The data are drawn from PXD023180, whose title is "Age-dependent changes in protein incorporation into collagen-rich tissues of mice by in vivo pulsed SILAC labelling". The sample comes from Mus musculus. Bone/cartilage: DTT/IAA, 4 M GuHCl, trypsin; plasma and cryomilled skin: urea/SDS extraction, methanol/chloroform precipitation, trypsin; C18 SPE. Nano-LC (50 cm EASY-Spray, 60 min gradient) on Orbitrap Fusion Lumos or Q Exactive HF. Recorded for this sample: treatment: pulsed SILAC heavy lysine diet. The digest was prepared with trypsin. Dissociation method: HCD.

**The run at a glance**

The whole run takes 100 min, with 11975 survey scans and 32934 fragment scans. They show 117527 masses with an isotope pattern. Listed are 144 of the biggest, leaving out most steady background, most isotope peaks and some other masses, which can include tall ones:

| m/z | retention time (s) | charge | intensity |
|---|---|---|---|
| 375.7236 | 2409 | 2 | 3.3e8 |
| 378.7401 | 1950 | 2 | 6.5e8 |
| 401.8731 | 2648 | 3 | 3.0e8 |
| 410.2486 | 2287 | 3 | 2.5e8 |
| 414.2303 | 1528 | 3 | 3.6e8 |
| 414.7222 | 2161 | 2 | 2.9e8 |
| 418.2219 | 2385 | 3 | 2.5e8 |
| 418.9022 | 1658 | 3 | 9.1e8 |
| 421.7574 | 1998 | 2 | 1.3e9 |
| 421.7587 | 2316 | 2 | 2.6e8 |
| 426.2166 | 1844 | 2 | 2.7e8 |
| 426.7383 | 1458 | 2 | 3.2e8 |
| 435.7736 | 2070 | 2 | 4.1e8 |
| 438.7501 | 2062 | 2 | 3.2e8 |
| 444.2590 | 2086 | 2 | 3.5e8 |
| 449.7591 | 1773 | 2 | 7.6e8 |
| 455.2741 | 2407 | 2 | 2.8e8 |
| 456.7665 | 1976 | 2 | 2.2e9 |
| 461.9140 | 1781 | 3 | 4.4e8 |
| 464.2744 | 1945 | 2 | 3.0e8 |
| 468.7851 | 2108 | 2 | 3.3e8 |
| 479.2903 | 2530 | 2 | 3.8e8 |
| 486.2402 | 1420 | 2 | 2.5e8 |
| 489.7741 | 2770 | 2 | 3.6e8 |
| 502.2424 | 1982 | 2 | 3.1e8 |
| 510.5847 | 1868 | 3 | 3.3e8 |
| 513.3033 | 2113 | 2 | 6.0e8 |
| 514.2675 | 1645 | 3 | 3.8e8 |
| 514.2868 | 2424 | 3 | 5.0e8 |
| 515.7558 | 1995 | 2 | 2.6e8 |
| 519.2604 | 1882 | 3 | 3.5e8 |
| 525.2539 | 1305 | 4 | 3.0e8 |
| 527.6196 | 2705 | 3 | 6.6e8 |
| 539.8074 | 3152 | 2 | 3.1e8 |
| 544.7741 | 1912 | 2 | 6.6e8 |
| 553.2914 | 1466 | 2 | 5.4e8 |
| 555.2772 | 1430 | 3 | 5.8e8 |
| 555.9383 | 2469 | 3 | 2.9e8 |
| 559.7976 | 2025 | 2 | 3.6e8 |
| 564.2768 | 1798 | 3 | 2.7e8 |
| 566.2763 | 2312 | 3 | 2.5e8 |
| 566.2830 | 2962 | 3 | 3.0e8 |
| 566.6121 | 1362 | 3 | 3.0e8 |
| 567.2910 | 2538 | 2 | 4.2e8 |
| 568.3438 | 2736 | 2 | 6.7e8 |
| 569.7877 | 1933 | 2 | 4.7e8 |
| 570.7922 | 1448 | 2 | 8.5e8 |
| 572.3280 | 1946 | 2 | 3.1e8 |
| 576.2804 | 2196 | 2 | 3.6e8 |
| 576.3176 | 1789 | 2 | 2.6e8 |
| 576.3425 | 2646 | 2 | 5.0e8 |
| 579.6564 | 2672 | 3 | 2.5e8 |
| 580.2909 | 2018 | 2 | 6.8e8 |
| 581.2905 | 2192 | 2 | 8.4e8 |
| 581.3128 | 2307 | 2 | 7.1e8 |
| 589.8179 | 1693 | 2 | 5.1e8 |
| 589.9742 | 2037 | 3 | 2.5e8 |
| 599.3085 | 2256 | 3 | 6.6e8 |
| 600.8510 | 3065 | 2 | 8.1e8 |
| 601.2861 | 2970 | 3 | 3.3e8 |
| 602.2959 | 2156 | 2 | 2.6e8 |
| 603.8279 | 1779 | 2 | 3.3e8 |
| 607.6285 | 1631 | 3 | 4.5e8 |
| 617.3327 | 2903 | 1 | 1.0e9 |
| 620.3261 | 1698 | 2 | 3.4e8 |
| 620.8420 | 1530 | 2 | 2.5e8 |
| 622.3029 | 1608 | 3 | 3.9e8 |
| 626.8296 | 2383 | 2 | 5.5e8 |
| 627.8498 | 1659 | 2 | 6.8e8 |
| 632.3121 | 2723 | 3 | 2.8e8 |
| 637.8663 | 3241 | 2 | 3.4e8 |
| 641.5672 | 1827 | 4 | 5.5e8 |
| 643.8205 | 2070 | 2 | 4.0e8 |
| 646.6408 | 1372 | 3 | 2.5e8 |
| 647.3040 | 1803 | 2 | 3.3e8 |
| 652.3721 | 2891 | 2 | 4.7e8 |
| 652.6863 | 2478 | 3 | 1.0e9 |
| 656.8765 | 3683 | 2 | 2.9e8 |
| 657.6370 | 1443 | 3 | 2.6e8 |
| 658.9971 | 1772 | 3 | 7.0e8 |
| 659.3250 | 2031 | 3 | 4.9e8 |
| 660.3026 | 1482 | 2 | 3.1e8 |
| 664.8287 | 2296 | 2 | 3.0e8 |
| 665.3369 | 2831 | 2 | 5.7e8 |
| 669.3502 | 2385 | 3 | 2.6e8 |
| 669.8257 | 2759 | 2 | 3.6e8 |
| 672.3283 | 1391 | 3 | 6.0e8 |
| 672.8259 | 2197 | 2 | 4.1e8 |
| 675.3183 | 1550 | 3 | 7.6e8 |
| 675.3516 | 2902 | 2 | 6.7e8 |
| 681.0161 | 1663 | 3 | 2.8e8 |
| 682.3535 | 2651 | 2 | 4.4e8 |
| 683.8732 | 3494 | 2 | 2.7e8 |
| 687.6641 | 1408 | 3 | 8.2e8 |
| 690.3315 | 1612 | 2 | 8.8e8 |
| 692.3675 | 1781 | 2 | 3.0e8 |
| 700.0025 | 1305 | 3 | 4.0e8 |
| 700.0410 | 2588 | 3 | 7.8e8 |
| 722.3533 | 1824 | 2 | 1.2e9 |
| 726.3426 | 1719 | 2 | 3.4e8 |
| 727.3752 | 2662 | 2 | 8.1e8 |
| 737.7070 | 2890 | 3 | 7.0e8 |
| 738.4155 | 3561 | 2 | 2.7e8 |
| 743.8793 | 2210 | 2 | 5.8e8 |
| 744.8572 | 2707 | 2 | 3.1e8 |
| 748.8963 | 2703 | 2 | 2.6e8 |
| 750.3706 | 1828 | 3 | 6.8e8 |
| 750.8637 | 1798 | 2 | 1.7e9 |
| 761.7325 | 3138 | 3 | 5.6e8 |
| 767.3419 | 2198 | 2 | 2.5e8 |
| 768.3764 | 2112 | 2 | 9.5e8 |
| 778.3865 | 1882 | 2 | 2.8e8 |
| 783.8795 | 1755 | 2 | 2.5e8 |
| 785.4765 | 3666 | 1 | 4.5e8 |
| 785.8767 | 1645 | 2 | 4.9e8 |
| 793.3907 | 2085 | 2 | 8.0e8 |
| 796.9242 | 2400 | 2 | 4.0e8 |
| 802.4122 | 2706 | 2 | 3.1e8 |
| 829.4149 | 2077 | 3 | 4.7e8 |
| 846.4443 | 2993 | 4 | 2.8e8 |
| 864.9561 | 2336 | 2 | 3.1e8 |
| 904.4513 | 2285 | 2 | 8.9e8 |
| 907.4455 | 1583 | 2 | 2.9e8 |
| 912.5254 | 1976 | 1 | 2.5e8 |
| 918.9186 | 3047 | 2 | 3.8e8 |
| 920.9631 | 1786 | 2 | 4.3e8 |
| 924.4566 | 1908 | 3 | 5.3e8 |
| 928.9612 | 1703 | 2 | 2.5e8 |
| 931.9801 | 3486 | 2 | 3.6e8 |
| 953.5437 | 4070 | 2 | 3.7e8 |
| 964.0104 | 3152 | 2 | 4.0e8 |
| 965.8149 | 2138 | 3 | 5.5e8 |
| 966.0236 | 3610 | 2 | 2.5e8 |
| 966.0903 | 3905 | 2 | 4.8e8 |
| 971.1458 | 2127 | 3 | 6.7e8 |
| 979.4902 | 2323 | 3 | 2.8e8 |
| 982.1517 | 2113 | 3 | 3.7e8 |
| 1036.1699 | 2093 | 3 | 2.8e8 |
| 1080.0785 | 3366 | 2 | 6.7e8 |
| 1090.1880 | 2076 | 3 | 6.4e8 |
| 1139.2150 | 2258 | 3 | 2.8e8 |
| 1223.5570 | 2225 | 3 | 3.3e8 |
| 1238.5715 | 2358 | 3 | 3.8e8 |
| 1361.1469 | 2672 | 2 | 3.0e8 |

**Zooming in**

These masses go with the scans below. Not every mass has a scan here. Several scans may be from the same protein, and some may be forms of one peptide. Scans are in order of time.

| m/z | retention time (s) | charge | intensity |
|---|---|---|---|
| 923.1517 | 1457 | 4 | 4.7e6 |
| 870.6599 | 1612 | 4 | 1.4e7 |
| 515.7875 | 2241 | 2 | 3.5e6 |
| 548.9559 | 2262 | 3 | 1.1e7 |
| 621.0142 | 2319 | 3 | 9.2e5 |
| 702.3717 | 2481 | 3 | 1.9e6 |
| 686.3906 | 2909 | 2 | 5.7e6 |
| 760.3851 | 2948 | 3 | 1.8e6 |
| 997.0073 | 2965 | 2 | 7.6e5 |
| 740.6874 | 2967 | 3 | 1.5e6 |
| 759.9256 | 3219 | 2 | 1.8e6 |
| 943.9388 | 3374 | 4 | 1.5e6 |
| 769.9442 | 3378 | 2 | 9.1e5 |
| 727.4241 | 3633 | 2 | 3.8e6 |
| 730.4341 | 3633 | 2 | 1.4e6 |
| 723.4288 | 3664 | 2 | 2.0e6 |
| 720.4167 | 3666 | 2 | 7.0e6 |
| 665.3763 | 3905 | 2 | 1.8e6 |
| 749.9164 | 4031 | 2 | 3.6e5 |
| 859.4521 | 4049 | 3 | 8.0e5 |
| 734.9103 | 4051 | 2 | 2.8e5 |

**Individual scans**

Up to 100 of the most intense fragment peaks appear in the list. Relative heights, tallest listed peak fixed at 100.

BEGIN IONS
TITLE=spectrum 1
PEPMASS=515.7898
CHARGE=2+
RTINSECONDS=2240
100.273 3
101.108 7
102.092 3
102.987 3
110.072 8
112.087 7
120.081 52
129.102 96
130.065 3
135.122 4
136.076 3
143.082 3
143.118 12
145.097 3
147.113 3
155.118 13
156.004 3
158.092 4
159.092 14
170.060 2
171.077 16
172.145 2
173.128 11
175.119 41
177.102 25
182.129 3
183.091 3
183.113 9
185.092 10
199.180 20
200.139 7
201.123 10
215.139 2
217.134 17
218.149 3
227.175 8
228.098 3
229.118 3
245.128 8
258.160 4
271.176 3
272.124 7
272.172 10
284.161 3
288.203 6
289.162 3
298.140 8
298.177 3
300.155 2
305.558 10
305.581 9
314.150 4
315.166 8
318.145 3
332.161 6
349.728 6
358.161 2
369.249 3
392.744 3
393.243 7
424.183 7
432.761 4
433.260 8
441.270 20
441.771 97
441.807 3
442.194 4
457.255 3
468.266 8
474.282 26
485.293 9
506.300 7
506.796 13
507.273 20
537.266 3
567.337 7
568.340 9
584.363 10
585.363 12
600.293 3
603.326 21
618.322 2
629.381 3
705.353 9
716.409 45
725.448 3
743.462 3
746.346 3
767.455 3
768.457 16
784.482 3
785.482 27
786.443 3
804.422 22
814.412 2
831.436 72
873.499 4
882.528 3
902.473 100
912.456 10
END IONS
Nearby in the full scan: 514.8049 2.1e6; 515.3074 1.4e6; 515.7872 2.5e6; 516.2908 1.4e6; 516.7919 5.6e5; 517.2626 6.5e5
Peptide matches: {"KADLEWLR": "almost certain"}
Fragment ions:
902.473  y7
831.436  y6
716.409  y5
175.119  y1
474.282  y3
603.326  y4
507.273  precursor-NH3++
159.092  immonium W
183.113  b2-NH3
298.140  b3-NH3
315.166  b3
200.139  b2
112.087  immonium R-NH3
101.108  a1
288.203  y2
158.092  y1-NH3
271.176  y2-NH3
182.129  b2-H2O
457.255  y3-NH3
814.412  y6-NH3
358.161  internal DLE
300.155  internal ADL
172.145  a2

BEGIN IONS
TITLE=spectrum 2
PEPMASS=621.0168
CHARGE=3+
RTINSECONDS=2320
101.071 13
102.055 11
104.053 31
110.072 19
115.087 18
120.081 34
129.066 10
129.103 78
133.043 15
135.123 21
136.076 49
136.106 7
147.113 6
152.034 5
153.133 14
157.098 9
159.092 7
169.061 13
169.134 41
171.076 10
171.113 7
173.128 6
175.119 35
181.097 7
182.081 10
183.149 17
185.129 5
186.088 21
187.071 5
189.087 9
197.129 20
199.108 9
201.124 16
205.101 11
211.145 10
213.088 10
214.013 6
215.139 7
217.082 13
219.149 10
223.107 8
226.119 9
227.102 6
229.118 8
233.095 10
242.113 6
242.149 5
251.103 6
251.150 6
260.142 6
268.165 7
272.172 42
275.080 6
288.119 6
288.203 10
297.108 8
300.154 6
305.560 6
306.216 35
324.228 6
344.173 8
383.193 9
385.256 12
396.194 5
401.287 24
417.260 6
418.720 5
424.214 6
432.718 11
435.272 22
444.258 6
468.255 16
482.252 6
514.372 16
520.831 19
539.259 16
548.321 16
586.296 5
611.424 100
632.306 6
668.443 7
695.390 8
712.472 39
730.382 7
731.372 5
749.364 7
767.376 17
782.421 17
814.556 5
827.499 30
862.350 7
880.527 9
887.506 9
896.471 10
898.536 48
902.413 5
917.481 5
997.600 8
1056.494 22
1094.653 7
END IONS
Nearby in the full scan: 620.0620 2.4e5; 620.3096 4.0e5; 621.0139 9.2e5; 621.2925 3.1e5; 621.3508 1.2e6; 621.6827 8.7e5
Peptide matches: {"MKDKYTPVADTPILIR": "highly likely"}
Fragment ions:
611.424  y5
136.076  immonium Y
898.536  y8
712.472  y6
306.216  y5++
175.119  y1
104.053  immonium M
827.499  y7
401.287  y3
767.376  b6
514.372  y4
432.718  b7++
288.203  y2
880.527  y8-H2O
383.193  internal PVAD
997.600  y9
1094.653  y10
749.364  b6-H2O
268.165  internal PVA
260.142  b2
288.119  internal ADT
482.252  b8++
324.228  internal PIL

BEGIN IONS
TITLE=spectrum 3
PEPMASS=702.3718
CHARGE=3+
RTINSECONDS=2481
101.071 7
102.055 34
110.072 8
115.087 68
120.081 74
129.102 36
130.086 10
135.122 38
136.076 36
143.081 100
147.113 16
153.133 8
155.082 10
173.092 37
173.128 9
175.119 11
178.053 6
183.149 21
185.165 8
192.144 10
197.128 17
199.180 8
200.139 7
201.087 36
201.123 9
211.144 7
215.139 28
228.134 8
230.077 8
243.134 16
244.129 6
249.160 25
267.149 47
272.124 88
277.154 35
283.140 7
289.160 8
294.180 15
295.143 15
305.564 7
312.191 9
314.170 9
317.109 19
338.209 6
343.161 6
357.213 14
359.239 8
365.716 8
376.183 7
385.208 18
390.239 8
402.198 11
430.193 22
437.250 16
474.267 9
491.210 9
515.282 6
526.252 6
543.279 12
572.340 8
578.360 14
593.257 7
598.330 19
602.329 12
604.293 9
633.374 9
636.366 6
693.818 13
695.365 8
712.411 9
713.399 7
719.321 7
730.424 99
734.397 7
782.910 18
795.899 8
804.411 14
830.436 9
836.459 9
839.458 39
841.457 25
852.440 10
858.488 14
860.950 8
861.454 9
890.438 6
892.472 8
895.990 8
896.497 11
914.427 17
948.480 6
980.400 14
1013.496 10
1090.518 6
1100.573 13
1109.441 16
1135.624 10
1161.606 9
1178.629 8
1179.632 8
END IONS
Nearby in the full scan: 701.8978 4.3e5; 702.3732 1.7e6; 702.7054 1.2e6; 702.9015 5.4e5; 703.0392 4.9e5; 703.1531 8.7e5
Peptide matches: {"AAEILSDNIYR[Deamidated]QPPNKFK": "highly likely"}
Fragment ions:
143.081  b2
730.424  y6
272.124  b3
120.081  immonium F
115.087  a2
173.092  internal AE-CO
201.087  internal AE
136.076  immonium Y
129.102  y1-H2O
277.154  y2-NH3
102.055  immonium E
215.139  internal EI-CO
841.457  y7-NH3
430.193  internal LSDN
317.109  internal SDN
385.208  b4
243.134  internal EI
437.250  internal PPNK
147.113  y1
294.180  y2
858.488  y7
357.213  a4
804.411  y13++
130.086  y1-NH3
852.440  y14-NH3++
1161.606  y9-NH3
201.123  internal LS
861.454  y14++ isotope
314.170  internal AEI
173.128  internal LS-CO
633.374  y5
795.899  y13-NH3++
228.134  internal NI
230.077  internal DN
860.950  y14++
1179.632  y9 isotope
365.716  y6++
1178.629  y9
101.071  immonium Q
713.399  y6-NH3
200.139  internal NI-CO
343.161  internal DNI
244.129  a3

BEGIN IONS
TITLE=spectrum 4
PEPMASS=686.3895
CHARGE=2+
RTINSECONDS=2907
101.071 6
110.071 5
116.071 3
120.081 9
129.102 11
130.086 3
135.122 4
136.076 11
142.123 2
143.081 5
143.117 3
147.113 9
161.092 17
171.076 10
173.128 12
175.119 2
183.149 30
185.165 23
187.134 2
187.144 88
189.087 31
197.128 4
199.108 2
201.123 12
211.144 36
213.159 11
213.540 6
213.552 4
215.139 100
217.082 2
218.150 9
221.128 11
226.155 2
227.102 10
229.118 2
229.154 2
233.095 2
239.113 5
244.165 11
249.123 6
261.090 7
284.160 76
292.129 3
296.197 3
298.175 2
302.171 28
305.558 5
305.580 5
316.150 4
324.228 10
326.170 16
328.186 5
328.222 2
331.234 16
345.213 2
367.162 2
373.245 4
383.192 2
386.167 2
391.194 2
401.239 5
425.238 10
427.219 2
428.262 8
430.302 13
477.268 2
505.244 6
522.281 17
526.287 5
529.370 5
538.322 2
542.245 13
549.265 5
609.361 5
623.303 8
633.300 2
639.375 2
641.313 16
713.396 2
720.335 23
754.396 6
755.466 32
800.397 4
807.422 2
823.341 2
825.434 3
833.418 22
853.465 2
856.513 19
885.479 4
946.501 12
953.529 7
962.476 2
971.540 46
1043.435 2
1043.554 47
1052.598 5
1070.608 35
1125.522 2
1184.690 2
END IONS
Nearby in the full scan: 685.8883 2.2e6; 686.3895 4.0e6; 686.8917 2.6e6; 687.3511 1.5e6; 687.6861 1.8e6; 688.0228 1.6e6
Peptide matches: {"TSIVDTPEVVLAK": "almost certain"}
Fragment ions:
284.160  b3-H2O
971.540  y9
1070.608  y10
755.466  y7
189.087  b2
302.171  b3
856.513  y8
161.092  a2
326.170  internal PEV
331.234  y3
430.302  y4
201.123  y2-NH3
129.102  y1-H2O
425.238  internal PEVV
171.076  b2-H2O
147.113  y1
218.150  y2
953.529  y9-H2O
529.370  y5
609.361  internal PEVVLA
1052.598  y10-H2O
401.239  b4
328.186  internal IVD
316.150  internal VDT
373.245  a4
130.086  y1-NH3
427.219  internal TPEV
538.322  internal PEVVL
477.268  y9-H2O++

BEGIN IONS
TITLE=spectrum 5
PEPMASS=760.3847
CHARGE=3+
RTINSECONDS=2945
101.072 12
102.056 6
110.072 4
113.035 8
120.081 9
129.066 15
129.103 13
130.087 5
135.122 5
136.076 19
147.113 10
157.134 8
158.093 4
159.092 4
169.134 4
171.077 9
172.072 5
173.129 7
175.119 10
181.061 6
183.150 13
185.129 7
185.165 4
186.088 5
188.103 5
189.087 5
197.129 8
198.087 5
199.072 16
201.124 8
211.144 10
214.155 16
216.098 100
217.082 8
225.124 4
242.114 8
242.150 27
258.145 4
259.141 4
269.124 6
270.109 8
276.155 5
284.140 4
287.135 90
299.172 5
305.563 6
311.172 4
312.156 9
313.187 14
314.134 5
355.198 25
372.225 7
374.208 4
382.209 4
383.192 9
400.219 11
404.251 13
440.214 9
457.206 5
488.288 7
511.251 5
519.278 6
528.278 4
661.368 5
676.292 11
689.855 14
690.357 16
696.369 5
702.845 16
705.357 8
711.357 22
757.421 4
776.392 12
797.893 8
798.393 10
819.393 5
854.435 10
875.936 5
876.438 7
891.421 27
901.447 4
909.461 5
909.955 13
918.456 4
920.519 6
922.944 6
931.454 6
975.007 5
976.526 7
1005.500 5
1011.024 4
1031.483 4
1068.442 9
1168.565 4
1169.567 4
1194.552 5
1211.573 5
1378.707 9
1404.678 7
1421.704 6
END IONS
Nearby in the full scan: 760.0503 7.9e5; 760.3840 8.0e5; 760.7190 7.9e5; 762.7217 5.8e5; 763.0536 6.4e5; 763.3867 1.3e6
Peptide matches: {"TNALQ[Deamidated]ISEPLYRDAWDKEK at M+1": "about even", "TNALQISEPLYRDAWDKEK at M+2": "about even"}
The extra dalton could be deamidation or an isotope peak.
Fragment ions under the best match:
216.098  b2
287.135  b3
891.421  y7
136.076  immonium Y
199.072  b2-NH3
129.103  y1-H2O
183.150  internal PL-CO
404.251  y3
776.392  y6
400.219  b4
147.113  y1
211.144  internal PL
383.192  b4-NH3
217.082  internal SE
270.109  b3-NH3
201.124  internal IS
157.134  internal AL-CO
705.357  y5
173.129  internal IS-CO
185.129  internal AL
372.225  a4
519.278  y4
102.056  immonium E
931.454  y15-NH3++
269.124  b3-H2O
511.251  b5-H2O
276.155  y2
314.134  internal SEP
188.103  a2
186.088  internal NA
189.087  internal SE-CO
130.087  y1-NH3
299.172  internal NAL
198.087  b2-H2O
159.092  immonium W
258.145  y2-H2O
374.208  internal PLY
382.209  b4-H2O
158.093  internal NA-CO
259.141  a3

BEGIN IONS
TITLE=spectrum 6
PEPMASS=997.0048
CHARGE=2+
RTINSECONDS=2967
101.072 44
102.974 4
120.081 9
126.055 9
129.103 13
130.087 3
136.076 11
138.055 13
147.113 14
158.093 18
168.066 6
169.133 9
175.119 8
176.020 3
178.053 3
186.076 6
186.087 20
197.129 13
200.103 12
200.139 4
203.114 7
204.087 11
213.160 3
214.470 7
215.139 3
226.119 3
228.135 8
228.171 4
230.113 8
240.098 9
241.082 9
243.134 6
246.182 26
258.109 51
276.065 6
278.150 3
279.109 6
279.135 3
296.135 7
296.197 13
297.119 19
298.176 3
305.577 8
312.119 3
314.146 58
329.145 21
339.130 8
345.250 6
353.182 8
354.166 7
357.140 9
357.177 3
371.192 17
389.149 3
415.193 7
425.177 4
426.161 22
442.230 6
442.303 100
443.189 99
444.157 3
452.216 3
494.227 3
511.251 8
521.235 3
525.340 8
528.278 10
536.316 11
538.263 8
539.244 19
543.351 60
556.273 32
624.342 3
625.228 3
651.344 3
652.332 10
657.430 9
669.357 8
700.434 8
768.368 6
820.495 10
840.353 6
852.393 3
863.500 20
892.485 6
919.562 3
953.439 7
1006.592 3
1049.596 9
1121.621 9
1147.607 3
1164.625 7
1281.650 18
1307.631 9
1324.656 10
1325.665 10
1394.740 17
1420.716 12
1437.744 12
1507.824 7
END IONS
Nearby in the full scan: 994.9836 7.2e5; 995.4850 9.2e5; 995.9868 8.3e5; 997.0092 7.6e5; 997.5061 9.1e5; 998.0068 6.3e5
Peptide matches: {"NAQEILC[Carbamidomethyl]DSVYR[Deamidated]TPVVK": "highly likely"}
Fragment ions:
442.303  y4
443.189  b4
543.351  y5
314.146  b3
258.109  internal QE
101.072  immonium Q
556.273  b5
246.182  y2
426.161  b4-NH3
329.145  internal AQE
863.500  y7
186.087  b2
539.244  b5-NH3
297.119  b3-NH3
158.093  a2
371.192  internal QEI
147.113  y1
296.197  internal PVV
129.103  y1-H2O
197.129  internal PV
1420.716  y12-NH3
200.103  internal AQ
1437.744  y12
136.076  immonium Y
528.278  a5
1325.665  y11 isotope
1324.656  y11
652.332  b6-NH3
1307.631  y11-NH3
169.133  internal PV-CO
240.098  internal QE-H2O
1049.596  y9
669.357  b6
353.182  internal QEI-H2O
525.340  y5-H2O
700.434  y6
538.263  b5-H2O
230.113  internal QE-CO
415.193  a4
1164.625  y10
296.135  b3-H2O
243.134  internal EI
345.250  y3
442.230  internal AQEI
276.065  internal C[Carbamidomethyl]D
425.177  b4-H2O
228.171  y2-H2O
389.149  internal LC[Carbamidomethyl]D
651.344  b6-H2O
130.087  y1-NH3
1147.607  y10-NH3
215.139  internal EI-CO
298.176  internal TPV

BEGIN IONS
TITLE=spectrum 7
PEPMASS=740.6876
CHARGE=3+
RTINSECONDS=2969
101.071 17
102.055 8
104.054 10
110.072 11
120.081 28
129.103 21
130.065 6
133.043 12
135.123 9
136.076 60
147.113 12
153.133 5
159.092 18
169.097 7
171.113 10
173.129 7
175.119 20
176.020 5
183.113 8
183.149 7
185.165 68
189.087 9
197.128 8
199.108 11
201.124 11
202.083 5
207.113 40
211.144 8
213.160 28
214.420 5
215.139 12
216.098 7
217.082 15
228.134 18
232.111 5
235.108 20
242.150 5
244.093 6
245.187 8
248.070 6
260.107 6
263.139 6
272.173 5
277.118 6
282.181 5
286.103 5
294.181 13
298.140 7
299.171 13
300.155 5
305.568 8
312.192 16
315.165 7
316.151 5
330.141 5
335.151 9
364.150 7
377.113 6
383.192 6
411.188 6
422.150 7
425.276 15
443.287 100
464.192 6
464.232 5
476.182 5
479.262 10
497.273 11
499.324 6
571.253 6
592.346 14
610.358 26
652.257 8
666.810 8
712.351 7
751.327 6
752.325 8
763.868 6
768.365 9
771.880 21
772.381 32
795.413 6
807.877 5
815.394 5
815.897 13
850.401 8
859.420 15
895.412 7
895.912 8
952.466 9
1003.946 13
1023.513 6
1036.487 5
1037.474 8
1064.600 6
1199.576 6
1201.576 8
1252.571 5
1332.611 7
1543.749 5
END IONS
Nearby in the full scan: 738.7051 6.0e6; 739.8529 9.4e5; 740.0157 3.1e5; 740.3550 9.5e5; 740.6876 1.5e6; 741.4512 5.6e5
Peptide matches: {"AYELQSDNVYKSDLEWMK at M+1": "about even"}
Fragment ions:
136.076  immonium Y
207.113  a2
129.103  y1-H2O
235.108  b2
159.092  immonium W
101.071  immonium Q
147.113  y1
104.054  immonium M
102.055  immonium E
364.150  b3
1199.576  y9
464.232  y3
807.877  y13++

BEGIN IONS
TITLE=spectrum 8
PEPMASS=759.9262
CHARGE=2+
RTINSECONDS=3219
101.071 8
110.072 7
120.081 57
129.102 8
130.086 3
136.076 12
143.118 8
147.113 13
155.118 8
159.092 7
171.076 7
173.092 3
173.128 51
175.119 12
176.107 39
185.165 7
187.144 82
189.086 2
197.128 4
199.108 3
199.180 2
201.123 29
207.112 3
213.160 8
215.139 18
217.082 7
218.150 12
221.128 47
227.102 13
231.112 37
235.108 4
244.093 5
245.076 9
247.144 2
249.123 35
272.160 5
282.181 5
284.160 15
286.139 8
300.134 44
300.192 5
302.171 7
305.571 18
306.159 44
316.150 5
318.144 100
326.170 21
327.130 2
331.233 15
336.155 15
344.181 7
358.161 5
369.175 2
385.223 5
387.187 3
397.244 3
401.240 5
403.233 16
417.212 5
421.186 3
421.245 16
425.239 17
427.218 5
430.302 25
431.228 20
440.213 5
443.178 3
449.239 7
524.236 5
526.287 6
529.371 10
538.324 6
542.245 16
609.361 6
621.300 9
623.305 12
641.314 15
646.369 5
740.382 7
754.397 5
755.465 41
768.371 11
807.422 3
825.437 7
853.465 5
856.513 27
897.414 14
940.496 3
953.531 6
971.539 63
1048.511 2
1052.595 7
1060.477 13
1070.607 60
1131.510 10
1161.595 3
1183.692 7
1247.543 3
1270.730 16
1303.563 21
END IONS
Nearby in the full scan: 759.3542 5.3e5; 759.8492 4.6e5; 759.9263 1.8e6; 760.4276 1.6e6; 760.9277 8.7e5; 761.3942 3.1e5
Relative to scan 4, this peptide measures about 147.07 Da heavier. Shared peaks include that scan's y2, y3, y4, y5, y7, y8, y9 and y10. Shifted by that mass: scan 4's b2 to 336.155 (b3 here), b3 to 449.239 (b4 here).
Peptide matches: {"FTSIVDTPEVVLAK": "almost certain"}
Fragment ions:
318.144  b3-H2O
971.539  y9
1070.607  y10
120.081  immonium F
221.128  a2
755.465  y7
231.112  b2-H2O
249.123  b2
201.123  y2-NH3
856.513  y8
430.302  y4
326.170  internal PEV
431.228  b4-H2O
425.239  internal PEVV
421.245  a4
1270.730  y12
331.233  y3
284.160  internal TSI-H2O
336.155  b3
147.113  y1
227.102  internal PE
218.150  y2
529.371  y5
129.102  y1-H2O
213.160  internal IV
171.076  internal TS-H2O
449.239  b4
1183.692  y11
185.165  internal IV-CO
1052.595  y10-H2O
217.082  internal DT
302.171  internal TSI
953.531  y9-H2O
538.324  internal PEVVL
609.361  internal PEVVLA
427.218  internal TPEV
282.181  internal SIV-H2O
300.192  internal SIV
401.240  internal TSIV
316.150  internal VDT
130.086  y1-NH3
443.178  internal DTPE
199.108  internal TP
189.086  internal TS

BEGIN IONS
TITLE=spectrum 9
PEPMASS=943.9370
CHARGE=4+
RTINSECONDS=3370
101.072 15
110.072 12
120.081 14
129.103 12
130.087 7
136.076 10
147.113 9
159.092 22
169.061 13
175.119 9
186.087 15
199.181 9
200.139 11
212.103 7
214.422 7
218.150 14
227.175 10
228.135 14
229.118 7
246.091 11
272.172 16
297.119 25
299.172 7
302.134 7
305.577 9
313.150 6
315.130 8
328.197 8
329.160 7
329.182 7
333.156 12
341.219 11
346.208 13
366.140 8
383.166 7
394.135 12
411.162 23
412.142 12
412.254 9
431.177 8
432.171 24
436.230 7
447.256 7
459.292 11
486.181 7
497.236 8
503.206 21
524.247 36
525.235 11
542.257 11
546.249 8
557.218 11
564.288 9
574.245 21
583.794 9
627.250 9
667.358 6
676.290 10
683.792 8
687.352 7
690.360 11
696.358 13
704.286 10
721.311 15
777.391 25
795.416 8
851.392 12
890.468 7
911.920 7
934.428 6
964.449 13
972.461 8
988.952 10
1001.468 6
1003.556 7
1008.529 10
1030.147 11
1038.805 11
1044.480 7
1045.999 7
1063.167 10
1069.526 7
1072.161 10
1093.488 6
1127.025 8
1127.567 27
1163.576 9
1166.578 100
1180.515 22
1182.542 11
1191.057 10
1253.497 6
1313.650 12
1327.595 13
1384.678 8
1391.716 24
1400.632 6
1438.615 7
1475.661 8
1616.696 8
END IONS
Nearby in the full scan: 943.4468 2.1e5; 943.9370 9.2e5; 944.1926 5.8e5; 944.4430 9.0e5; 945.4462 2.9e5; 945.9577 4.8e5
Peptide matches: {"EGQNLVSDIDYRQYLHQWTC[Carbamidomethyl]HPDQNDVIQAK at M+2": "about even", "EGQNLVSDIDYRQ[Deamidated]YLHQWTC[Carbamidomethyl]HPDQNDVIQAK at M+1": "less likely"}
The extra dalton could be deamidation or an isotope peak.
Fragment ions under the best match:
524.247  b5-H2O
1127.567  y10
297.119  b3-H2O
411.162  b4-H2O
159.092  immonium W
101.072  immonium Q
218.150  y2
346.208  y3
169.061  b2-H2O
110.072  immonium H
129.103  y1-H2O
412.142  b4-NH3
459.292  y4
341.219  internal VIQ
200.139  y2-H2O
1182.542  y19-NH3++
525.235  b5-NH3
542.257  b5
136.076  immonium Y
988.952  y16++
1191.057  y19++
412.254  internal VIQA
564.288  y10++
147.113  y1
328.197  y3-H2O
1127.025  y18++
431.177  internal SDID
315.130  b3
130.087  y1-NH3
911.920  y15-NH3++
329.182  y3-NH3
302.134  internal VSD

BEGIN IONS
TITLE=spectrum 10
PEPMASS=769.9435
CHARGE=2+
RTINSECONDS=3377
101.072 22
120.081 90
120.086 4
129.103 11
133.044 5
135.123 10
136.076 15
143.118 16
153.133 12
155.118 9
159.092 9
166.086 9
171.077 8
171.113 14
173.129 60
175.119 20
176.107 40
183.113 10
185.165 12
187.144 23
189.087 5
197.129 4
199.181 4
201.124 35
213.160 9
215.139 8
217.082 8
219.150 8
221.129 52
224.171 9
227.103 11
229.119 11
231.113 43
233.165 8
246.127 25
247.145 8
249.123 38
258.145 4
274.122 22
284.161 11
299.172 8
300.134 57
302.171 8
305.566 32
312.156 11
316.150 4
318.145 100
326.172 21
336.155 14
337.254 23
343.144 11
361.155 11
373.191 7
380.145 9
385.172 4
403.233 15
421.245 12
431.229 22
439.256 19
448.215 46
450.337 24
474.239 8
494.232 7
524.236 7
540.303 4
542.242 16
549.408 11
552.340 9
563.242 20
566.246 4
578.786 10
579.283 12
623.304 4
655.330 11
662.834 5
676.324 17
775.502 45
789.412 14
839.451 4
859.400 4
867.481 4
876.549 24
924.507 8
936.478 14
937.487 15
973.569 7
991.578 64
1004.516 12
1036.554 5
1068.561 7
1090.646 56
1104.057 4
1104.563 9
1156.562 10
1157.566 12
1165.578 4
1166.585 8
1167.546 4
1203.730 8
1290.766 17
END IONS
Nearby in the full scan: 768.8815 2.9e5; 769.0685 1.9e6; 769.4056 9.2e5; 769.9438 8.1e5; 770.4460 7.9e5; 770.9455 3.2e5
Peptide matches: {"FTSIVDTPEVILAK[Label:13C(6)]": "almost certain"}
Fragment ions:
318.145  b3-H2O
120.081  immonium F
991.578  y9
1090.646  y10
221.129  a2
775.502  y7
231.113  b2-H2O
249.123  b2
450.337  y4
876.549  y8
337.254  y3
431.229  b4-H2O
326.172  internal PEV
439.256  internal PEVI
1290.766  y12
336.155  b3
153.133  y1
284.161  internal TSI-H2O
549.408  y5
135.123  y1-H2O
552.340  internal PEVIL
224.171  y2
1203.730  y11
302.171  internal TSI
973.569  y9-H2O
316.150  internal VDT

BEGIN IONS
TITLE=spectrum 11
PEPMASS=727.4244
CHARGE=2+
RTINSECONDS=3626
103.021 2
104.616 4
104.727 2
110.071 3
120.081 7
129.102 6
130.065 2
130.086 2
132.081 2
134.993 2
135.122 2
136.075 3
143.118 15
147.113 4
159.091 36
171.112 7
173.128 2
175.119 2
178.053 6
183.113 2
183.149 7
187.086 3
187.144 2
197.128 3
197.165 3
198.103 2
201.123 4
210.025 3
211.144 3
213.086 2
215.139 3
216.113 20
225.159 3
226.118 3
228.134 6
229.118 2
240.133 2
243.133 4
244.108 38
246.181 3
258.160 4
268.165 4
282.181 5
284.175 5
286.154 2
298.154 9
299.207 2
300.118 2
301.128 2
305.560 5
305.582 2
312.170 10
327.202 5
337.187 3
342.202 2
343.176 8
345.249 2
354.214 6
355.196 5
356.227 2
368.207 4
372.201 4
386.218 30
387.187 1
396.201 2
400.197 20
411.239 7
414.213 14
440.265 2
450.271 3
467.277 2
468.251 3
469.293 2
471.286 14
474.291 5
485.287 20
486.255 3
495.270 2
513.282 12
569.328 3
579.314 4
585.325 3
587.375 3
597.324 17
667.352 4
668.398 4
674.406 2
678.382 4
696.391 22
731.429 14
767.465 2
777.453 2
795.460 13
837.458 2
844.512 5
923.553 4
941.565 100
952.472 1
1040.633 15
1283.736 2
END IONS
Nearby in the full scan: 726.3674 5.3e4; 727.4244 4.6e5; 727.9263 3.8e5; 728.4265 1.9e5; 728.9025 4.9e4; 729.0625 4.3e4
Peptide matches: {"GIGWVPIGSLEVVK": "almost certain"}
Fragment ions:
941.565  y9
159.091  immonium W
386.218  a4
485.287  a5
597.324  internal PIGSLE
1040.633  y10
143.118  a2
414.213  b4
471.286  y9++
731.429  y7
513.282  b5
343.176  internal GWV
171.112  b2
228.134  b3
129.102  y1-H2O
474.291  y4
355.196  internal PIGS
844.512  y8
268.165  internal PIG
147.113  y1
923.553  y9-H2O
246.181  y2
587.375  y5
495.270  b5-H2O
345.249  y3
674.406  y6
1283.736  y12
130.086  y1-NH3
396.201  b4-H2O
342.202  internal LEV
387.187  internal GSLE

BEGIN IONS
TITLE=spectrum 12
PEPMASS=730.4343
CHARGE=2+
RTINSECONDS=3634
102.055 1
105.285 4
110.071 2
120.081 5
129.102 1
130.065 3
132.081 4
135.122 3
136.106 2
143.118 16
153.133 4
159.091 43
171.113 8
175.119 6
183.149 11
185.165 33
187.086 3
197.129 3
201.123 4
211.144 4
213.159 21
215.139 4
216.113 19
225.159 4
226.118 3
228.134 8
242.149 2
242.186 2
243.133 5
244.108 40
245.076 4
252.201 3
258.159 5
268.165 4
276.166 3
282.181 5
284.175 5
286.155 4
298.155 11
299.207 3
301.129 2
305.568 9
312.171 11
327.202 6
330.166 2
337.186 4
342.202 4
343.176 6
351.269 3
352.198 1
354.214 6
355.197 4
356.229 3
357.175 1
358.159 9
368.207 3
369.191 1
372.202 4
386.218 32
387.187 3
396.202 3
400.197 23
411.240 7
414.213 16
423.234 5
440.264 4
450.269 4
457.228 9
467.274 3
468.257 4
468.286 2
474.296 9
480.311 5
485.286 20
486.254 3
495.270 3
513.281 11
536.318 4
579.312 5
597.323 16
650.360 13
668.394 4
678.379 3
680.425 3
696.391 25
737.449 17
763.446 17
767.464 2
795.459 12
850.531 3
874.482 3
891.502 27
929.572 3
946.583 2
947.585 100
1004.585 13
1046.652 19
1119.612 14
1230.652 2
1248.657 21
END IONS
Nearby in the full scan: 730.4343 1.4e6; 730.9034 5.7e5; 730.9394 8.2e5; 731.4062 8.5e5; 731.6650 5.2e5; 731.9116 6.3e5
Against scan 11, the neutral mass is about 6.02 Da heavier. Recurring here: that scan's b2, b3, b4 and b5. Moved by the same mass: scan 11's y1 to 153.133, y2 to 252.201, y3 to 351.269, y4 to 480.311, y6 to 680.425.
Peptide matches: {"GIGWVPIGSLEVVK[Label:13C(6)]": "almost certain"}
Fragment ions:
947.585  y9
159.091  immonium W
386.218  a4
485.286  a5
1046.652  y10
737.449  y7
143.118  a2
597.323  internal PIGSLE
414.213  b4
513.281  b5
474.296  y9++
228.134  b3
171.113  b2
343.176  internal GWV
480.311  y4
153.133  y1
342.202  internal LEV
355.197  internal PIGS
268.165  internal PIG
495.270  b5-H2O
850.531  y8
252.201  y2
929.572  y9-H2O
396.202  b4-H2O
680.425  y6
135.122  y1-H2O
351.269  y3
387.187  internal GSLE
136.106  y1-NH3
330.166  internal SLE
102.055  immonium E

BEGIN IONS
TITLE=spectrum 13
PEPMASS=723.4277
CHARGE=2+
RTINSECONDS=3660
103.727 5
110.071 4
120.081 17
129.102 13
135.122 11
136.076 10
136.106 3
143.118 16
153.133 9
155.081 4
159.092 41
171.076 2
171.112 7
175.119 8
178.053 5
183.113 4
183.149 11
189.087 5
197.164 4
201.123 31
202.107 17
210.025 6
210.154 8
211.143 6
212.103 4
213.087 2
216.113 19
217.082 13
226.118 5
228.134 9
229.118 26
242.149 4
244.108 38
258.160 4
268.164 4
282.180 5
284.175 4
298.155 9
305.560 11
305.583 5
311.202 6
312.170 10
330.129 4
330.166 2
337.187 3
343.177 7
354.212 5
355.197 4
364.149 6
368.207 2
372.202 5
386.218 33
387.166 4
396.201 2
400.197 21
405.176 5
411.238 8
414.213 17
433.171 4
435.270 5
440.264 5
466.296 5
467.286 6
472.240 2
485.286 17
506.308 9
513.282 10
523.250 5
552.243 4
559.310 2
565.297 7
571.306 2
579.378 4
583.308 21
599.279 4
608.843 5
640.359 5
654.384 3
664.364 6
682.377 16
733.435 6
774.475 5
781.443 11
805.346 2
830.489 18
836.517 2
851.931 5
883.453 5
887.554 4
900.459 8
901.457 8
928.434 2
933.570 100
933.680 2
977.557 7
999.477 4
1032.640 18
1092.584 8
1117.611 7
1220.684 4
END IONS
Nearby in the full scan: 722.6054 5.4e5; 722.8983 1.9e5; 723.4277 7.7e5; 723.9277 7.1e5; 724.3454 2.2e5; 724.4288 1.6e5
Peptide matches: {"GIGWVPIGSLDVVK[Label:13C(6)]": "almost certain"}
Fragment ions:
933.570  y9
159.092  immonium W
386.218  a4
583.308  internal PIGSLD
1032.640  y10
485.286  a5
414.213  b4
143.118  a2
135.122  y1-H2O
513.282  b5
153.133  y1
228.134  b3
343.177  internal GWV
171.112  b2
467.286  y9++
466.296  y4
268.164  internal PIG
579.378  y5
355.197  internal PIGS
136.106  y1-NH3
836.517  y8
396.201  b4-H2O

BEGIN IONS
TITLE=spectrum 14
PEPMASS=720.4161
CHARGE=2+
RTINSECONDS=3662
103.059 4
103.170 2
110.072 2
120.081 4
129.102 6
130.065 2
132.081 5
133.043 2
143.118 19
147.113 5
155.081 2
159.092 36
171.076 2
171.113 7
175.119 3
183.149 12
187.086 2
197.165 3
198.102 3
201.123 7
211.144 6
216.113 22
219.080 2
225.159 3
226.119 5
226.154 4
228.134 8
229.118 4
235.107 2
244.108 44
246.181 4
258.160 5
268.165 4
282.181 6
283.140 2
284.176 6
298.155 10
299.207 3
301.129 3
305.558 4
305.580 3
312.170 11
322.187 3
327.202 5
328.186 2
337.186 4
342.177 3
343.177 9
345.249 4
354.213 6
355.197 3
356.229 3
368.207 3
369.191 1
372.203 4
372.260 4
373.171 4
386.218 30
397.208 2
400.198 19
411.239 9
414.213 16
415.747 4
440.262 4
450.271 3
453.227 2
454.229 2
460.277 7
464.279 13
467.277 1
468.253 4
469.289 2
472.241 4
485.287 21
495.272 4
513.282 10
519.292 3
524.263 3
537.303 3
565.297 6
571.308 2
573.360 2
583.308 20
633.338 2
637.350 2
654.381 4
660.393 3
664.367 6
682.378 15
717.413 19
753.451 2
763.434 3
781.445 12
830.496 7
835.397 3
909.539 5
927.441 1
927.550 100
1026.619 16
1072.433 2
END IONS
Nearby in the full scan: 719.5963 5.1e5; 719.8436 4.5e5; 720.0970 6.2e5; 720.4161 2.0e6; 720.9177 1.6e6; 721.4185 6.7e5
Relative to scan 13, the neutral mass is about 6.02 Da lighter. Shared peaks include scan 13's b2, b3, b4 and b5. Shifted by that mass: that scan's y1 to 147.113, y4 to 460.277, y5 to 573.360, y8 to 830.496, y9 to 927.550.
Peptide matches: {"GIGWVPIGSLDVVK": "almost certain"}
Fragment ions:
927.550  y9
159.092  immonium W
386.218  a4
485.287  a5
583.308  internal PIGSLD
143.118  a2
717.413  y7
414.213  b4
1026.619  y10
464.279  y9++
513.282  b5
343.177  internal GWV
228.134  b3
171.113  b2
830.496  y8
460.277  y4
129.102  y1-H2O
147.113  y1
909.539  y9-H2O
268.165  internal PIG
246.181  y2
495.272  b5-H2O
373.171  internal GSLD
345.249  y3
355.197  internal PIGS
660.393  y6
328.186  internal LDV
573.360  y5

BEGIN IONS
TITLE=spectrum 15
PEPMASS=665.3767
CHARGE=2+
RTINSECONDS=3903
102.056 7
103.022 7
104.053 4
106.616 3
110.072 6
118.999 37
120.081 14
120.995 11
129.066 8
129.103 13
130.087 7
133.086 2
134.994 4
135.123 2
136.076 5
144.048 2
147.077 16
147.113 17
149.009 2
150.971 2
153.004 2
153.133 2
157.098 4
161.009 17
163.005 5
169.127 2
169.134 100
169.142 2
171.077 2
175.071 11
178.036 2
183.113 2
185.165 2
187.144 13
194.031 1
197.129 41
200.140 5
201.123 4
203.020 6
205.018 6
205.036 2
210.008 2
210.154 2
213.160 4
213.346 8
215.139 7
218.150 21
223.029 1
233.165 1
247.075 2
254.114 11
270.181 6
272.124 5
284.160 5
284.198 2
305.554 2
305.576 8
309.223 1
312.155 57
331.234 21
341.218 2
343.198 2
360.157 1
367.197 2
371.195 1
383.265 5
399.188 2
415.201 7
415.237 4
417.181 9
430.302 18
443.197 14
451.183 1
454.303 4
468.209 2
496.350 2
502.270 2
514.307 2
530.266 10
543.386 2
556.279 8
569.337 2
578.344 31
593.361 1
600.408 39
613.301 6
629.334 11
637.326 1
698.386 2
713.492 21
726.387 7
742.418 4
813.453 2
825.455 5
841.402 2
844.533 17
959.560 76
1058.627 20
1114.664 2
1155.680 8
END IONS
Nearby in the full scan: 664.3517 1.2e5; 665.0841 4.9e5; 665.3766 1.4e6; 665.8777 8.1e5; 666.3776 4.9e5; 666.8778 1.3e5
Peptide matches: {"SSPVDMLGIVLAK": "almost certain"}
Fragment ions:
959.560  y9
312.155  internal PVD
600.408  y6
578.344  y11++
713.492  y7
331.234  y3
218.150  y2
1058.627  y10
430.302  y4
844.533  y8
147.113  y1
147.077  a2
443.197  internal PVDM
129.103  y1-H2O
254.114  b3-H2O
175.071  b2
417.181  internal DMLG
556.279  internal PVDML
1155.680  y11
130.087  y1-NH3
270.181  internal GIV
613.301  internal PVDMLG
272.124  b3
383.265  internal LGIV
284.160  internal SPV
200.140  y2-H2O
104.053  immonium M
415.237  internal MLGI
201.123  y2-NH3
343.198  a4
543.386  y5
569.337  y11-H2O++
399.188  internal SPVD
468.209  b5-H2O
284.198  internal LGI
360.157  internal DML
371.195  b4

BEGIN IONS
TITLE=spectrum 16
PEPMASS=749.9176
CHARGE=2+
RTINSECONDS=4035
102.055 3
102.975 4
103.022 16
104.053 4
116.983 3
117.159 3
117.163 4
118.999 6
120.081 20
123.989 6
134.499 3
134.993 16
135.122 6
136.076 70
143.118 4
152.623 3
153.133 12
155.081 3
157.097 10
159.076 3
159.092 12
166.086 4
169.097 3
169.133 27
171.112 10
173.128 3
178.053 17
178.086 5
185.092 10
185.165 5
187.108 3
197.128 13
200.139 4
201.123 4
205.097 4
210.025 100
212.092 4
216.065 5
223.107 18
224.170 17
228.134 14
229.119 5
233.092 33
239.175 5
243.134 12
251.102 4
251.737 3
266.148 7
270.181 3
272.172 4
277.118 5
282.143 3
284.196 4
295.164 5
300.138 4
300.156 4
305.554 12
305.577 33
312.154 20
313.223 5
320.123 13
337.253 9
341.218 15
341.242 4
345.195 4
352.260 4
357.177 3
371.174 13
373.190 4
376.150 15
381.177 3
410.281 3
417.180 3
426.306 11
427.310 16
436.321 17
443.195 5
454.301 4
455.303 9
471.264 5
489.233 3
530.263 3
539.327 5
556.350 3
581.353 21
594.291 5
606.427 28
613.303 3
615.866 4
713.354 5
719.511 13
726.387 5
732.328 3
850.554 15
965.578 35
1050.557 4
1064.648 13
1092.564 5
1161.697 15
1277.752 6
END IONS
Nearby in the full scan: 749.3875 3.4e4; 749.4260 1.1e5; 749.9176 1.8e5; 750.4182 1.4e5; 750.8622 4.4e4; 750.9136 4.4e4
Peptide matches: {"YSSPVDMLGIVLAK[Label:13C(6)]": "almost certain"}
Fragment ions:
136.076  immonium Y
965.578  y9
233.092  b2-H2O
606.427  y6
581.353  y11++
312.154  internal PVD
223.107  a2
436.321  y4
224.170  y2
850.554  y8
1161.697  y11
1064.648  y10
320.123  b3-H2O
719.511  y7
153.133  y1
337.253  y3
135.122  y1-H2O
443.195  internal PVDM
284.196  internal LGI
104.053  immonium M
251.102  b2
615.866  y12-H2O++
270.181  internal GIV
417.180  b4-H2O
613.303  internal PVDMLG

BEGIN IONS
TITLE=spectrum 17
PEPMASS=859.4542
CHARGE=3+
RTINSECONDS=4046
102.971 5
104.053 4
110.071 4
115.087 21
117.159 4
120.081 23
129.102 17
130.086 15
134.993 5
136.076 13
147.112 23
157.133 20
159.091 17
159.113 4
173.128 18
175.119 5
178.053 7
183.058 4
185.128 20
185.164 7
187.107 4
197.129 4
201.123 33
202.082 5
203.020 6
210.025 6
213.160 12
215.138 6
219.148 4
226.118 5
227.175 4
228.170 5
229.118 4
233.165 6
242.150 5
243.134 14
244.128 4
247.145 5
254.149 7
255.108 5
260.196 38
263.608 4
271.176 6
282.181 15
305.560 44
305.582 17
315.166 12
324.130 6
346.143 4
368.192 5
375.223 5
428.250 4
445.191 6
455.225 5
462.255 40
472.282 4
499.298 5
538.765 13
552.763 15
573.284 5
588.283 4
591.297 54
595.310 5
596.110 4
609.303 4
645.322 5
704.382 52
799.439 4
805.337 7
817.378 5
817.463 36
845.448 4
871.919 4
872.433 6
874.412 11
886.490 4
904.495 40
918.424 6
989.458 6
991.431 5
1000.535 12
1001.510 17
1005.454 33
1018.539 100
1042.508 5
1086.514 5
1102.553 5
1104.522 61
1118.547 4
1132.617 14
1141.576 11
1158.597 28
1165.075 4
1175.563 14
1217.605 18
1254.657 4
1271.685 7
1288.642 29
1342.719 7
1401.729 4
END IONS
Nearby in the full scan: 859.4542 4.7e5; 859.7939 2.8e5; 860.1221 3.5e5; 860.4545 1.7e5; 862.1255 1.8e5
Peptide matches: {"LSVTDDKDMVLALRN[Deamidated]SLIESDLK": "highly likely"}
Fragment ions:
1104.522  b10
591.297  y5
704.382  y6
904.495  y8
462.255  y4
260.196  y2
817.463  y7
1005.454  b9
201.123  b2
1288.642  b12
1158.597  y10-NH3
147.112  y1
157.133  internal LA-CO
185.128  internal LA
1217.605  b11
173.128  a2
1001.510  y9-H2O
129.102  y1-H2O
282.181  b3-H2O
552.763  b10++
130.086  y1-NH3
243.134  internal IE
213.160  internal VL
874.412  b8
1271.685  y11-NH3
185.164  internal VL-CO
1342.719  y12-NH3
445.191  internal IESD
215.138  internal IE-CO
573.284  y5-H2O
375.223  y3
1086.514  b10-H2O
187.107  internal SV
346.143  internal DMV
1401.729  b13
229.118  internal DL
227.175  internal LI
159.113  internal SV-CO
886.490  y8-H2O
244.128  internal DK
104.053  immonium M
609.303  b11++

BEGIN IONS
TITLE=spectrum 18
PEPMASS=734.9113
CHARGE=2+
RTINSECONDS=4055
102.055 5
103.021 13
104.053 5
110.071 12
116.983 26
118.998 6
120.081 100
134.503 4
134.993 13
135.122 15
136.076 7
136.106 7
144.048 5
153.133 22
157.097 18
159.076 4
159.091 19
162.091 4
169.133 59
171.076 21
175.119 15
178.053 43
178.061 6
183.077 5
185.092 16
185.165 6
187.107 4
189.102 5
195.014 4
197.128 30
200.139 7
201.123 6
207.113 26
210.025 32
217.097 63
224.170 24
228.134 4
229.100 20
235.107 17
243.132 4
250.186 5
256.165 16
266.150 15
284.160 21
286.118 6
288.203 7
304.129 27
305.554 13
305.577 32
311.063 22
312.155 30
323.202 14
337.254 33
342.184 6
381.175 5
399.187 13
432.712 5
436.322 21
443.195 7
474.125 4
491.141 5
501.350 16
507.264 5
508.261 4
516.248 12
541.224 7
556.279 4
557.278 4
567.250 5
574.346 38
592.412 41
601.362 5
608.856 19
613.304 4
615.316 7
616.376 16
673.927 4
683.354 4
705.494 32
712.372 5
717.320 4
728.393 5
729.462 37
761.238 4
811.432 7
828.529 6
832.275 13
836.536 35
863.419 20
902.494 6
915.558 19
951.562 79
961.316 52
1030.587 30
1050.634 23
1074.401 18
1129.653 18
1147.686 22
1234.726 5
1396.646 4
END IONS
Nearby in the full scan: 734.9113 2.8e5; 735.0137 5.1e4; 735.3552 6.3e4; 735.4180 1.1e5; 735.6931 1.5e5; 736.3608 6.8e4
Peptide matches: {"FSSPVDMLGVVLAK[Label:13C(6)]": "almost certain"}
Fragment ions:
120.081  immonium F
951.562  y9
217.097  b2-H2O
592.412  y6
574.346  y11++
836.536  y8
337.254  y3
705.494  y7
312.155  internal PVD
304.129  b3-H2O
207.113  a2
224.170  y2
1050.634  y10
153.133  y1
1147.686  y11
436.322  y4
284.160  internal SPV
608.856  y12-H2O++
235.107  b2
256.165  internal GVV
266.150  internal SPV-H2O
135.122  y1-H2O
399.187  internal SPVD
136.106  y1-NH3
443.195  internal PVDM
104.053  immonium M
1234.726  y12
556.279  internal PVDML
613.304  internal PVDMLG

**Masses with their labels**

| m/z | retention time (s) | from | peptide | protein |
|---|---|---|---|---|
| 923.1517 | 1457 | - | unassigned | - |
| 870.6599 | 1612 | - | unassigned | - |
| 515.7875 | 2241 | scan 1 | KADLEWLR | Neb |
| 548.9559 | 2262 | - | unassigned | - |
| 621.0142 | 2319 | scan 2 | MKDKYTPVADTPILIR | Neb |
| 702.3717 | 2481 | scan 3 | AAEILSDNIYR[Deamidated]QPPNKFK | Neb |
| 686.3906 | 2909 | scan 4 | TSIVDTPEVVLAK | Neb |
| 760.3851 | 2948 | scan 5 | TNALQ[Deamidated]ISEPLYRDAWDKEK at M+1 (uncertain) | Neb |
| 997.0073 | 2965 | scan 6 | NAQEILC[Carbamidomethyl]DSVYR[Deamidated]TPVVK | Neb |
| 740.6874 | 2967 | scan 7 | AYELQSDNVYKSDLEWMK at M+1 (uncertain) | Neb, if the peptide is right |
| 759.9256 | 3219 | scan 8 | FTSIVDTPEVVLAK | Neb |
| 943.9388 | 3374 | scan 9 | EGQNLVSDIDYRQYLHQWTC[Carbamidomethyl]HPDQNDVIQAK at M+2 (uncertain) | Neb |
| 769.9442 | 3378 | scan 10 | FTSIVDTPEVILAK[Label:13C(6)] | Neb |
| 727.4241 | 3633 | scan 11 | GIGWVPIGSLEVVK | Neb |
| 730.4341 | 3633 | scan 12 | GIGWVPIGSLEVVK[Label:13C(6)] | Neb |
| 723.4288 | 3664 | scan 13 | GIGWVPIGSLDVVK[Label:13C(6)] | Neb |
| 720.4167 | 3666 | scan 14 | GIGWVPIGSLDVVK | Neb |
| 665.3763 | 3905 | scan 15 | SSPVDMLGIVLAK | Neb |
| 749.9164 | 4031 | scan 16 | YSSPVDMLGIVLAK[Label:13C(6)] | Neb |
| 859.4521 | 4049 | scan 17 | LSVTDDKDMVLALRN[Deamidated]SLIESDLK | Neb |
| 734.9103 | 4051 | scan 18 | FSSPVDMLGVVLAK[Label:13C(6)] | Neb |

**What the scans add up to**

- Scans 1, 2, 3, 4, 5, 6, 8, 9, 10, 11, 12, 13, 14, 15, 16, 17 and 18: 15 peptides of Nebulin (Neb, A0A571BF58). These scans cover residues 3145-3158, 3162-3179, 3567-3580, 3631-3644, 3866-3873, 4053-4066, 4152-4165, 4395-4427, 4619-4635, 5037-5067, 5962-5977 and 6353-6375 of its 7523 residues. Scan 7 may belong here too.